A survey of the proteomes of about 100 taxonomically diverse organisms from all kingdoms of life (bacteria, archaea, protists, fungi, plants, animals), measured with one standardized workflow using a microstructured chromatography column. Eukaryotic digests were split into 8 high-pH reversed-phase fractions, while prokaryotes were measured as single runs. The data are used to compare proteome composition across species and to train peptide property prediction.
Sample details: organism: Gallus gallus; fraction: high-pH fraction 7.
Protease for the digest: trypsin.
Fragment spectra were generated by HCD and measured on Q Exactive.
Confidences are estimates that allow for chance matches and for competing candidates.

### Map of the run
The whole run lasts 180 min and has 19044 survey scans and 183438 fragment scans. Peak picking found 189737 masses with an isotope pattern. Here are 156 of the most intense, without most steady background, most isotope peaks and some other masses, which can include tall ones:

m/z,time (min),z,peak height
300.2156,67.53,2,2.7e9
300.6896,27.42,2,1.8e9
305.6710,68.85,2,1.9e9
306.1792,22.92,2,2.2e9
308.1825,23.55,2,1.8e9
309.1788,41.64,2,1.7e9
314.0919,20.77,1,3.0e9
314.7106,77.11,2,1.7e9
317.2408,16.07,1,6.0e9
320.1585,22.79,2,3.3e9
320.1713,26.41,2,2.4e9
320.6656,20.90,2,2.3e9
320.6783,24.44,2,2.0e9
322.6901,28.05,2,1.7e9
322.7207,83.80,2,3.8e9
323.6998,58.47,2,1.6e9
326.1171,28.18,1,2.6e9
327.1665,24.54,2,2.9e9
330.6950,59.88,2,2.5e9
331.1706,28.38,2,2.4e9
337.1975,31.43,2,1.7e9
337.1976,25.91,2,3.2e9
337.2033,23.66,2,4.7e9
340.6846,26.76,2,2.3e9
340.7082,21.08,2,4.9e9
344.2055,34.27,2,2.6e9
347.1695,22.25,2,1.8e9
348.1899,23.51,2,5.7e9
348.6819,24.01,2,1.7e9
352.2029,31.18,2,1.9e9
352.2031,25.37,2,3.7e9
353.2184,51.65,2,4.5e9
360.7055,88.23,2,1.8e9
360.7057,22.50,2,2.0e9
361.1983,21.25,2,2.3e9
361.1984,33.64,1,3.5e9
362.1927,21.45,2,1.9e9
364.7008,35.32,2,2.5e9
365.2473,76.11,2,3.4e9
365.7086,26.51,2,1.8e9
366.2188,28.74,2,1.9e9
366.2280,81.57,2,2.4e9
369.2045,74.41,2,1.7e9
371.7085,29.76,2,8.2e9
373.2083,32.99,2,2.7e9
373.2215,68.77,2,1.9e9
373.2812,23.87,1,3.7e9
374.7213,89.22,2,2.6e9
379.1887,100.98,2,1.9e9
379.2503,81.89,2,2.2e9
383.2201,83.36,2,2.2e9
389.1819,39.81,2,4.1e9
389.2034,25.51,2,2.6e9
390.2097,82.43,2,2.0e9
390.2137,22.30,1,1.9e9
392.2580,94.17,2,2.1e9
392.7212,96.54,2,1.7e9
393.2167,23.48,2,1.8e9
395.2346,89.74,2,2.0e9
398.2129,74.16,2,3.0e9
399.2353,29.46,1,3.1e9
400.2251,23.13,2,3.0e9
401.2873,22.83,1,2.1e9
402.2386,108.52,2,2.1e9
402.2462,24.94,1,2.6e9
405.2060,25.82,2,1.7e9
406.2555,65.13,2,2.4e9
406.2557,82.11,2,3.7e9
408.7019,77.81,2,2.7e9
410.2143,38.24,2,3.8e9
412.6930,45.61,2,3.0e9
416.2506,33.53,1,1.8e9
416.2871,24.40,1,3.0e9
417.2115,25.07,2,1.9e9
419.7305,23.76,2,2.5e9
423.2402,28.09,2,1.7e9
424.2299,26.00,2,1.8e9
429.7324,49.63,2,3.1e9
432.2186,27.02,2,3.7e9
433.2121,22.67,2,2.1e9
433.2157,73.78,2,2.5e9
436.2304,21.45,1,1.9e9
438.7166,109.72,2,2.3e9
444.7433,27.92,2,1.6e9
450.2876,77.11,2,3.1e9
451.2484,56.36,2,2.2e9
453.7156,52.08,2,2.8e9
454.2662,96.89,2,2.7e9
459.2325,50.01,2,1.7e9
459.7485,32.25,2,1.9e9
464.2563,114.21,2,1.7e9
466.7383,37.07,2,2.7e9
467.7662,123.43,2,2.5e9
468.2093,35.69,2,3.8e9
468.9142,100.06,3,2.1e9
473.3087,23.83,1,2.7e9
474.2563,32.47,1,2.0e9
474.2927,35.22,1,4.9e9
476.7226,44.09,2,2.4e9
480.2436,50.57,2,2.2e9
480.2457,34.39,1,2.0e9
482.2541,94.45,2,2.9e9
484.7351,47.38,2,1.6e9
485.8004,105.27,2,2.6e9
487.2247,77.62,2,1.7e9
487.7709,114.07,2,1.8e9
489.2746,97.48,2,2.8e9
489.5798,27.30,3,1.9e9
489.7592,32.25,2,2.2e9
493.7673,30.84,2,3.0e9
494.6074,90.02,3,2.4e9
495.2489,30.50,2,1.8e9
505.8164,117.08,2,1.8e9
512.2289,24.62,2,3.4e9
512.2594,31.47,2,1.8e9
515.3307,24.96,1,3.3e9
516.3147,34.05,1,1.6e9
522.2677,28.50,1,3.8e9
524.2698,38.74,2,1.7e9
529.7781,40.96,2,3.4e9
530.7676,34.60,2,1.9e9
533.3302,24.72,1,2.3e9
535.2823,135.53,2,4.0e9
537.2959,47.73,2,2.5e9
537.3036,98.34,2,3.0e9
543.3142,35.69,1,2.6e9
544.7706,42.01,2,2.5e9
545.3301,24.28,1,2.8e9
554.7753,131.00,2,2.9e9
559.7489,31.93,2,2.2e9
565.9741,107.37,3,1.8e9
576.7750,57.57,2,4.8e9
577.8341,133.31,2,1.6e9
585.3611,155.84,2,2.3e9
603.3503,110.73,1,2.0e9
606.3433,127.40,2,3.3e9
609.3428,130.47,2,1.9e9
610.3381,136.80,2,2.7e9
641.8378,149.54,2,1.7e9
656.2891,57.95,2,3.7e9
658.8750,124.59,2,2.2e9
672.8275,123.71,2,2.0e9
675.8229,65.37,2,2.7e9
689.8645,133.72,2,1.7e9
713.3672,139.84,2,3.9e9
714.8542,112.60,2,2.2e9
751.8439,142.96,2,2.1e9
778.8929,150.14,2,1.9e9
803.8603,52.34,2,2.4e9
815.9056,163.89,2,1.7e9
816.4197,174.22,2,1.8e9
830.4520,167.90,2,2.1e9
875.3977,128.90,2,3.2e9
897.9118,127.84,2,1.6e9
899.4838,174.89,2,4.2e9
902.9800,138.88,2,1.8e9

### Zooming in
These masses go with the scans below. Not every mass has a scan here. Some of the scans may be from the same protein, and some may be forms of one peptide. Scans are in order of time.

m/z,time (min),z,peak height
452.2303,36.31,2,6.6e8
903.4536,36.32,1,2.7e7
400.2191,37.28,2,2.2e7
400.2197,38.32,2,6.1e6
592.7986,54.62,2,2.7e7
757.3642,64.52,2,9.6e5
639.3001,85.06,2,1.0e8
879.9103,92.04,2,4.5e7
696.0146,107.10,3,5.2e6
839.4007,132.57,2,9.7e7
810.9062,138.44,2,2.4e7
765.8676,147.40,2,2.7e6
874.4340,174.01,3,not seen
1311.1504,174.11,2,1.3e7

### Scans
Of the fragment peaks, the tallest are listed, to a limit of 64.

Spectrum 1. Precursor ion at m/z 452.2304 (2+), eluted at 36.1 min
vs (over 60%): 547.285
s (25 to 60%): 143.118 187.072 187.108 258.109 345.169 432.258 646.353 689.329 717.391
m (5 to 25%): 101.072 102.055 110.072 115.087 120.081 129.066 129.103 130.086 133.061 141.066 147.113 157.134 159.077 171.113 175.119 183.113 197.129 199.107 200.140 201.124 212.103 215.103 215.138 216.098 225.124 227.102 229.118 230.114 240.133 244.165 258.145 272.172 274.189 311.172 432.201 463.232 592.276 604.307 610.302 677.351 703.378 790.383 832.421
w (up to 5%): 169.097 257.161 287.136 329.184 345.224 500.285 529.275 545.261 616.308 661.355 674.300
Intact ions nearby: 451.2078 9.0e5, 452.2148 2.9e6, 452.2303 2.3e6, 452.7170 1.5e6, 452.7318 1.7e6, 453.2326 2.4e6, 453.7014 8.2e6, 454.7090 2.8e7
Top hit: ADAVDSAVR
Certainty: 99%
Next best: none close
Identified fragments: 547.29 y5, 187.11 internal VD-CO, 187.07 b2, 432.26 y4, 258.11 b3, 646.35 y6, 717.39 y7, 143.12 internal AV-CO, 159.08 a2, 175.12 y1, 171.11 internal AV, 832.42 y8, 230.11 a3, 215.10 internal VD, 240.13 internal SAV-H2O, 258.15 internal SAV, 274.19 y2, 257.16 y2-NH3, 345.22 y3, 529.28 y5-H2O

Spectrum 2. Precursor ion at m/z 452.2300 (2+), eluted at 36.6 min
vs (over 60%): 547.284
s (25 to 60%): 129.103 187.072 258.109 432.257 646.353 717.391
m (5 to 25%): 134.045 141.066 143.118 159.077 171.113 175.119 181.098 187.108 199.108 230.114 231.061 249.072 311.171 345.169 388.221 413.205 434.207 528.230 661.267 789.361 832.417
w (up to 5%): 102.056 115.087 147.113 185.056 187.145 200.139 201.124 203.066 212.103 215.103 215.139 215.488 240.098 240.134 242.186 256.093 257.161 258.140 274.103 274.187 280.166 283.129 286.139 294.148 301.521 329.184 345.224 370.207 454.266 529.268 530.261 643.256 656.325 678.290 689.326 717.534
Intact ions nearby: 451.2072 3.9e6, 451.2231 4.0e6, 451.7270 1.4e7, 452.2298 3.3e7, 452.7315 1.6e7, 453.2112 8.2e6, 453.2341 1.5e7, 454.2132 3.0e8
Same precursor as scan 1. Recurring here: scan 1's y1, y2, y3, y4, y5, y6, y7 and y8.
Top hit: ADAVDSAVR
Certainty: 99%
Next best: none close
Identified fragments: 547.28 y5, 187.07 b2, 717.39 y7, 646.35 y6, 258.11 b3, 432.26 y4, 159.08 a2, 143.12 internal AV-CO, 175.12 y1, 832.42 y8, 171.11 internal AV, 187.11 internal VD-CO, 230.11 a3, 203.07 internal DS, 345.22 y3, 274.10 internal DSA, 215.10 internal VD, 530.26 y5-NH3, 185.06 internal DS-H2O, 240.10 b3-H2O, 257.16 y2-NH3, 274.19 y2, 529.27 y5-H2O, 286.14 internal DAV, 256.09 internal DSA-H2O

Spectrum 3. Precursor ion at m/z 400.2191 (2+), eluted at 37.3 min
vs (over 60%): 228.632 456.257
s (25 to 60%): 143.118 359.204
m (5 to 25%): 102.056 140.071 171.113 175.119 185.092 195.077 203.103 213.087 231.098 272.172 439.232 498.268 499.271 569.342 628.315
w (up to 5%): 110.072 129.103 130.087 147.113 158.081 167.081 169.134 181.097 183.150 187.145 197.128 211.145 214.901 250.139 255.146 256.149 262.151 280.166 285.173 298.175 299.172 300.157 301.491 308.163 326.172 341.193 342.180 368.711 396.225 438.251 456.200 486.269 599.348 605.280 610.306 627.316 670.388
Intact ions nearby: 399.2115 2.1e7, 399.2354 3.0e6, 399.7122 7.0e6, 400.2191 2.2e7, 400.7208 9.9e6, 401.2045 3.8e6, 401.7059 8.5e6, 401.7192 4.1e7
Top hit: ETLPPSR
Certainty: 99%
Next best: none close
Identified fragments: 456.26 y4, 228.63 y4++, 359.20 y3, 213.09 b2-H2O, 569.34 y5, 175.12 y1, 102.06 a1, 231.10 b2, 185.09 internal PS, 203.10 a2, 439.23 y4-NH3, 438.25 y4-H2O, 326.17 b3-H2O, 183.15 internal LP-CO, 262.15 y2, 670.39 y6, 211.15 internal LP, 342.18 y3-NH3, 167.08 internal PS-H2O, 341.19 y3-H2O, 285.17 y5++

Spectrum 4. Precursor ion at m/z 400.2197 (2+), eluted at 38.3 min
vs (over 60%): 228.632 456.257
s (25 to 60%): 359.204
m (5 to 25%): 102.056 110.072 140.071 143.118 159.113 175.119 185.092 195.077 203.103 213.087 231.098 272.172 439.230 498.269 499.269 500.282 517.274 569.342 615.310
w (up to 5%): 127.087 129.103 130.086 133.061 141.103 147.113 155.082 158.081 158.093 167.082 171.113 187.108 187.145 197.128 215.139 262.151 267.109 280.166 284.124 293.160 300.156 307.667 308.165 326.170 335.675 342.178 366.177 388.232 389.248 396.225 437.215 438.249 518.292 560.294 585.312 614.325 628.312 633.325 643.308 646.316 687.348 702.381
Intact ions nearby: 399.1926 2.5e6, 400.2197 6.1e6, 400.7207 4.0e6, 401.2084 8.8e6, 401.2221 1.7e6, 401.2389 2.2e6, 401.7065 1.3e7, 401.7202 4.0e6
Same precursor as scan 3. Recurring here: scan 3's b2, y1, y2, y3, y4, y4++ and y5.
Top hit: ETLPPSR
Certainty: 99%
Next best: none close
Identified fragments: 456.26 y4, 228.63 y4++, 359.20 y3, 213.09 b2-H2O, 175.12 y1, 569.34 y5, 231.10 b2, 185.09 internal PS, 203.10 a2, 102.06 a1, 439.23 y4-NH3, 326.17 b3-H2O, 438.25 y4-H2O, 158.09 y1-NH3, 187.15 internal TL-CO, 262.15 y2, 167.08 internal PS-H2O, 215.14 internal TL, 342.18 y3-NH3, 197.13 internal TL-H2O

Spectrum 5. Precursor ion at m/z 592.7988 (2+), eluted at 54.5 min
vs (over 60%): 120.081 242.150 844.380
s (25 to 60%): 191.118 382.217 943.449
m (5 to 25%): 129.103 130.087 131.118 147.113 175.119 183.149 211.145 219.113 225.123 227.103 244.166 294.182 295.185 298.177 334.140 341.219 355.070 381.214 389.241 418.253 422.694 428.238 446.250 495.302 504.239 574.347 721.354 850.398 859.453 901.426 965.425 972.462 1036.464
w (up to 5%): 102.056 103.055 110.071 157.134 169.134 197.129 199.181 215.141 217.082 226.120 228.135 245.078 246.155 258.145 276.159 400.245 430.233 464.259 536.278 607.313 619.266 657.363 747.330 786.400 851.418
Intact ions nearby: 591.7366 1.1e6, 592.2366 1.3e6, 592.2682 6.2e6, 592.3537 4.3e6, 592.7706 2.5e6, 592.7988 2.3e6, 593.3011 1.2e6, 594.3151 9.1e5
Top hit: IQVPQDEEAR
Certainty: 99%
Next best: none close
Identified fragments: 844.38 y7, 242.15 b2, 943.45 y8, 422.69 y7++, 341.22 b3, 225.12 b2-NH3, 504.24 y4, 175.12 y1, 246.16 y2, 102.06 immonium E, 619.27 y5, 747.33 y6

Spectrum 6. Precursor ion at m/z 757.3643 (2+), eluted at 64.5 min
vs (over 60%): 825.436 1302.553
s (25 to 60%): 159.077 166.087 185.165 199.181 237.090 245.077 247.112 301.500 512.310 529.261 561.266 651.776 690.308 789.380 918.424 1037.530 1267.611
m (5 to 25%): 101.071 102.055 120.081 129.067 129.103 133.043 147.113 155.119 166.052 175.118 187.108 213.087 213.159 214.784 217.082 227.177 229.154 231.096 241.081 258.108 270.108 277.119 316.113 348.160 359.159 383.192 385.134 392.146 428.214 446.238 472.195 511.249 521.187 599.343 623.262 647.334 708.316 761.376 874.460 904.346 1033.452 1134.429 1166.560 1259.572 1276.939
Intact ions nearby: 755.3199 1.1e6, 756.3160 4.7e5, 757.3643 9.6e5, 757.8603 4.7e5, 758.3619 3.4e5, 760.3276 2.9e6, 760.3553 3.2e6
Top hit: VM[Oxidation]TEYLNAQETAK
Certainty: 99%
Next best: none close
Identified fragments: 1267.61 y11, 1037.53 y9, 247.11 b2, 147.11 y1, 874.46 y8, 102.06 immonium E, 761.38 y7, 1166.56 y10, 348.16 b3, 101.07 immonium Q, 647.33 y6, 129.10 y1-H2O

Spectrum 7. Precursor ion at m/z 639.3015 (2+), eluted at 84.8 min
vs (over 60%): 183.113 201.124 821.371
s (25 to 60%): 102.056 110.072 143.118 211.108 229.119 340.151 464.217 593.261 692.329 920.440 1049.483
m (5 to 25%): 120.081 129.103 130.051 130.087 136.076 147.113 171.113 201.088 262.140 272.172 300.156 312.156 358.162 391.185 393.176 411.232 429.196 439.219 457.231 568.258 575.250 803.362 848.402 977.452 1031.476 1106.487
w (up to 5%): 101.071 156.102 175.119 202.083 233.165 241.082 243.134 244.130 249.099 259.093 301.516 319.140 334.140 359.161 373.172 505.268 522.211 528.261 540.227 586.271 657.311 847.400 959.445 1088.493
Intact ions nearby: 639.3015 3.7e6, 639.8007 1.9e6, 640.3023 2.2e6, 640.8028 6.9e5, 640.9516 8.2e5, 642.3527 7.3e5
Top hit: EVEVEVEAMDK
Certainty: 99%
Next best: none close
Identified fragments: 201.12 a2, 821.37 y7, 229.12 b2, 692.33 y6, 1049.48 y9, 211.11 b2-H2O, 340.15 b3-H2O, 920.44 y8, 102.06 a1, 593.26 y5, 464.22 y4, 358.16 b3, 262.14 y2, 147.11 y1, 439.22 b4-H2O, 803.36 y7-H2O, 1031.48 y9-H2O, 129.10 y1-H2O, 568.26 b5-H2O, 575.25 y5-H2O, 130.09 y1-NH3, 201.09 internal EA, 457.23 b4, 586.27 b5, 244.13 y2-H2O
Another precursor seems to contribute: GIEEDDLIEDK/2 at m/z 638.30, with 171.11 b2, 300.16 b3, 391.19 y3, 429.20 b4, 847.40 y7

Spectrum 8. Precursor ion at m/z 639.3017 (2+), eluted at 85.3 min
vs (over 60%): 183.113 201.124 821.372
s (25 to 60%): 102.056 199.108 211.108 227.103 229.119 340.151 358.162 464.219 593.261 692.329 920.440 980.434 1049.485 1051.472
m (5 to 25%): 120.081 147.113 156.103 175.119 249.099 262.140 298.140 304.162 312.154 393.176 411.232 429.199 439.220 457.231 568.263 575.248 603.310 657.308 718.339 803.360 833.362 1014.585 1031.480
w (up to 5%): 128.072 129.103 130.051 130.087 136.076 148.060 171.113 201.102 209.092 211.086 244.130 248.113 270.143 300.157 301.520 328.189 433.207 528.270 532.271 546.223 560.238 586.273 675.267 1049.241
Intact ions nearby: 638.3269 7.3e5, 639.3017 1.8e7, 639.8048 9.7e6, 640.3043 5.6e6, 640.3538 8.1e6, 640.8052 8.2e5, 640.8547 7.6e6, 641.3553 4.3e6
Same precursor as scan 7. The peaks in common include that scan's y1, y2, y4, y5, y6, y7, y8 and y9.
Top hit: EVEVEVEAMDK
Certainty: 99%
Next best: none close
Identified fragments: 201.12 a2, 821.37 y7, 229.12 b2, 1049.49 y9, 692.33 y6, 211.11 b2-H2O, 340.15 b3-H2O, 920.44 y8, 593.26 y5, 102.06 a1, 464.22 y4, 358.16 b3, 262.14 y2, 439.22 b4-H2O, 803.36 y7-H2O, 1031.48 y9-H2O, 147.11 y1, 575.25 y5-H2O, 568.26 b5-H2O, 429.20 internal EVEA, 457.23 b4, 300.16 internal VEA, 129.10 y1-H2O, 130.09 y1-NH3, 586.27 b5, 328.19 internal VEV, 244.13 y2-H2O

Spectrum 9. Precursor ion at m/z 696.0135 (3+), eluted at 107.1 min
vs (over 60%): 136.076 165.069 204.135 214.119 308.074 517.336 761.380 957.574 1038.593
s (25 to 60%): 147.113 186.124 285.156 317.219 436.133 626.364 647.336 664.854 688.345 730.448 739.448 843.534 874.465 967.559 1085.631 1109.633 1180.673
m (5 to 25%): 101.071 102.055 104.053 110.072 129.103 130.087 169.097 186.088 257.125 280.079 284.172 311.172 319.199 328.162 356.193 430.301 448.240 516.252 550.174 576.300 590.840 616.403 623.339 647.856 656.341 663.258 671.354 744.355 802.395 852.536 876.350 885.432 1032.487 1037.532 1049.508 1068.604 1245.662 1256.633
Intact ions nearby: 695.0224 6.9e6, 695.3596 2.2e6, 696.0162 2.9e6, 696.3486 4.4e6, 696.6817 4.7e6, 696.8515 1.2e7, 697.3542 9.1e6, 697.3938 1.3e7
Compared with scan 6, the neutral mass is about 572.30 Da heavier. The peaks in common include that scan's y1, y6, y7, y8 and y9.
Top hit: QFQK[Carbamidomethyl]VMTEYLNAQETAK
Certainty: 70%
Next best: [Carbamidomethyl]-QFQKVMTEYLNAQETAK, probability 15%; none of these, probability 15%
Identified fragments (best match): 136.08 immonium Y, 761.38 y7, 874.47 y8, 647.34 y6, 147.11 y1, 101.07 a1, 671.35 b5-NH3, 129.10 y1-H2O, 1037.53 y9, 516.25 b8-H2O++, 130.09 y1-NH3, 576.30 y5, 319.20 y3, 1032.49 b8-NH3, 802.40 b6-NH3, 102.06 immonium E, 744.36 y7-NH3, 104.05 immonium M, 448.24 y4, 1049.51 b8

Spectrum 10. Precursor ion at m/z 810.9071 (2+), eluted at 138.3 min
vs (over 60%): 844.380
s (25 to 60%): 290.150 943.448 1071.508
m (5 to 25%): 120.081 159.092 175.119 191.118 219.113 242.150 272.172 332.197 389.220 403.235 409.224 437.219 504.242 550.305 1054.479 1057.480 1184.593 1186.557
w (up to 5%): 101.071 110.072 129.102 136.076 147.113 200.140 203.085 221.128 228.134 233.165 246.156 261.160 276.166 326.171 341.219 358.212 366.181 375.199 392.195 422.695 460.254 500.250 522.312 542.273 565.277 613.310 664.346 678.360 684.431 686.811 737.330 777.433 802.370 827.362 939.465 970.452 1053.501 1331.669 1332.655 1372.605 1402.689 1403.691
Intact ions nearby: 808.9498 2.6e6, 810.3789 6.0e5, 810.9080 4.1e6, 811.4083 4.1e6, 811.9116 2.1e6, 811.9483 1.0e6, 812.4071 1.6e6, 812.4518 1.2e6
Relative to scan 5, this peptide measures about 436.22 Da heavier. The peaks in common include scan 5's y1, y2, y4, y7, y7++ and y8. Shifted by that mass: scan 5's b2 to 678.36 (b6 here), b3 to 777.43 (b7 here).
Top hit: AFAFIQVPQDEEAR
Certainty: 99%
Next best: none close
Identified fragments: 844.38 y7, 290.15 b3, 1071.51 y9, 943.45 y8, 219.11 b2, 1184.59 y10, 120.08 immonium F, 437.22 b4, 1054.48 y9-NH3, 191.12 a2, 409.22 a4, 389.22 internal FIQ, 175.12 y1, 242.15 internal IQ, 504.24 y4, 550.31 b5, 332.20 internal AFI, 1331.67 y11, 233.17 internal FI-CO, 246.16 y2, 522.31 a5, 366.18 internal FAF, 1053.50 y9-H2O, 101.07 immonium Q, 261.16 internal FI, 777.43 b7, 460.25 internal AFIQ, 678.36 b6, 1403.69 y12 13C, 375.20 y3, 228.13 internal QV, 341.22 internal IQV, 827.36 y7-NH3, 422.70 y7++, 1402.69 y12, 200.14 internal QV-CO

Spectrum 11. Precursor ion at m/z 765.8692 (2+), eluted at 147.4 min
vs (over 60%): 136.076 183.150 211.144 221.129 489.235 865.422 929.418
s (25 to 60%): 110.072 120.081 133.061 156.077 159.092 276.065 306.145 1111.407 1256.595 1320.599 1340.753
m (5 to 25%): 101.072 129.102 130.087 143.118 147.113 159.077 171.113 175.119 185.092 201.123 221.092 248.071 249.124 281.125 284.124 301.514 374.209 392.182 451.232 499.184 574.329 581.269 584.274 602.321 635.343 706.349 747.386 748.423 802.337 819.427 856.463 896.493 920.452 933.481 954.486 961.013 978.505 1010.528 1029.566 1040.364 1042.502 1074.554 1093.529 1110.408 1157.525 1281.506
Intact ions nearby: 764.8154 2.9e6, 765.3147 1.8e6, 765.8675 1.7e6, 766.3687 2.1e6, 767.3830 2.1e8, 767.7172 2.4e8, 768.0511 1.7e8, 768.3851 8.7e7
Top hit: PLYDIPYM[Oxidation]FEAR
Certainty: 75%
Next best: none of these, probability 25%
Identified fragments: 929.42 y7, 489.24 b4, 183.15 a2, 865.42 y7-CH4SO, 136.08 immonium Y, 211.14 b2, 120.08 immonium F, 1256.60 y10-CH4SO, 1320.60 y10, 175.12 y1, 1042.50 y8, 1157.53 y9, 392.18 internal LYD, 978.51 y8-CH4SO, 374.21 b3, 1093.53 y9-CH4SO, 602.32 b5

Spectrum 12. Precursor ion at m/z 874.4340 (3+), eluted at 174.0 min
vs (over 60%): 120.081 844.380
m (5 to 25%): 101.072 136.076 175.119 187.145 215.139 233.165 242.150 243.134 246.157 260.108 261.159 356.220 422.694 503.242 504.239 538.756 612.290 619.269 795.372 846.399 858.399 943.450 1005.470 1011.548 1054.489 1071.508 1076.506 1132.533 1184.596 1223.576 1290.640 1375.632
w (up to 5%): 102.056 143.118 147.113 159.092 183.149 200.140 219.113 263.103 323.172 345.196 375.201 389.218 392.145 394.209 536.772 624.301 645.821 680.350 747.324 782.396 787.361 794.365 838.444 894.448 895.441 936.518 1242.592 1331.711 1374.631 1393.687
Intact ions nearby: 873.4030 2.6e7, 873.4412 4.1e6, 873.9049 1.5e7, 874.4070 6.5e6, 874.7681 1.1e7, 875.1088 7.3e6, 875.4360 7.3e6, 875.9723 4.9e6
Relative to scan 10, the neutral mass is about 1000.48 Da heavier. Recurring here: scan 10's y2, y3, y4, y7, y7++, y8, y9 and y10. Shifted by that mass: that scan's b3 to 1290.64 (b12 here).
Top hit: TLPPQATEYAFAFIQVPQDEEAR
Certainty: 99%
Next best: none close
Identified fragments: 844.38 y7, 120.08 immonium F, 943.45 y8, 1071.51 y9, 422.69 y7++, 187.15 a2, 242.15 internal IQ, 215.14 b2, 504.24 y4, 1054.49 y9-NH3, 175.12 y1, 136.08 immonium Y, 101.07 immonium Q, 1184.60 y10, 261.16 internal FI, 233.17 internal FI-CO, 246.16 y2, 619.27 y5, 1290.64 b12, 389.22 internal FIQ, 624.30 internal PPQATE, 219.11 internal AF, 394.21 internal PPQA, 102.06 immonium E, 323.17 internal PPQ, 747.32 y6, 375.20 y3

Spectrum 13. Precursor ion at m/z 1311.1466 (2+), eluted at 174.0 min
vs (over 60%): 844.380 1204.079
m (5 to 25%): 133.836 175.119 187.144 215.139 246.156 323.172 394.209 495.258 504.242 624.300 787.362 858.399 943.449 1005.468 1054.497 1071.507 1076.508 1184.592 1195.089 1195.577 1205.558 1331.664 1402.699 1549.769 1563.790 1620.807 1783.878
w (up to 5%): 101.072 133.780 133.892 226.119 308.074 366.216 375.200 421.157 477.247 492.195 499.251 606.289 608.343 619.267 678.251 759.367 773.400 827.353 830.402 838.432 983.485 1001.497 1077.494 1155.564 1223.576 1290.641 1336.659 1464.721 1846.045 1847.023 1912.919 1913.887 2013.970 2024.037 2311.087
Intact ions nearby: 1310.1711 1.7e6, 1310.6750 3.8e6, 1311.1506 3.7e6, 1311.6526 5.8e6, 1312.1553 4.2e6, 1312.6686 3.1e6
Same neutral mass as scan 12, at another charge and at about the same time. Shared peaks include that scan's y2, y3, y4, y5, y7, y8, y9 and y10.
Top hit: TLPPQATEYAFAFIQVPQDEEAR
Certainty: 99%
Next best: none close
Identified fragments: 1204.08 y21++, 844.38 y7, 1071.51 y9, 943.45 y8, 394.21 internal PPQA, 323.17 internal PPQ, 1331.66 y11, 624.30 internal PPQATE, 1184.59 y10, 504.24 y4, 1402.70 y12, 1549.77 y13, 1195.58 y21-NH3++, 495.26 internal PPQAT, 215.14 b2, 1620.81 y14, 187.14 a2, 246.16 y2, 175.12 y1, 1783.88 y15, 1195.09 y21-H2O++, 375.20 y3, 827.35 y7-NH3, 1001.50 b9, 608.34 b6, 2013.97 y17, 1912.92 y16, 838.43 b8, 101.07 immonium Q, 1155.56 y20++, 226.12 internal PQ, 619.27 y5, 1290.64 b12, 983.49 b9-H2O

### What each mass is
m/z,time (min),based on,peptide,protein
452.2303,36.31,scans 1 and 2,ADAVDSAVR,Staphylococcal nuclease domain-containing protein 1 (Q90XD9)
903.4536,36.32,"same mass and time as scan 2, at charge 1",ADAVDSAVR,Staphylococcal nuclease domain-containing protein 1 (Q90XD9)
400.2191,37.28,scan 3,ETLPPSR,Staphylococcal nuclease domain-containing protein 1 (Q90XD9)
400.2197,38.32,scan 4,ETLPPSR,Staphylococcal nuclease domain-containing protein 1 (Q90XD9)
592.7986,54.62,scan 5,IQVPQDEEAR,Staphylococcal nuclease domain-containing protein 1 (Q90XD9)
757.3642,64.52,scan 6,VM[Oxidation]TEYLNAQETAK,Staphylococcal nuclease domain-containing protein 1 (Q90XD9)
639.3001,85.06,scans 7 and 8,EVEVEVEAMDK,Staphylococcal nuclease domain-containing protein 1 (Q90XD9)
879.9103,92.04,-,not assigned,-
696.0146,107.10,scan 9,QFQK[Carbamidomethyl]VMTEYLNAQETAK (site uncertain),Staphylococcal nuclease domain-containing protein 1 (Q90XD9)
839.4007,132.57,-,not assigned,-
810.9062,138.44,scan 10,AFAFIQVPQDEEAR,Staphylococcal nuclease domain-containing protein 1 (Q90XD9)
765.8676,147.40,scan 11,PLYDIPYM[Oxidation]FEAR (uncertain),"Staphylococcal nuclease domain-containing protein 1 (Q90XD9), if the peptide is right"
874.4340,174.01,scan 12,TLPPQATEYAFAFIQVPQDEEAR,Staphylococcal nuclease domain-containing protein 1 (Q90XD9)
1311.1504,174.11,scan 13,TLPPQATEYAFAFIQVPQDEEAR,Staphylococcal nuclease domain-containing protein 1 (Q90XD9)

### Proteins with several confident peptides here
- Scans 1, 2, 3, 4, 5, 6, 7, 8, 9, 10, 12 and 13: 8 peptides of Staphylococcal nuclease domain-containing protein 1 (Q90XD9). These scans cover residues 397-407, 574-580, 592-623 and 674-690 of its 714 residues. Scan 11 may belong here too.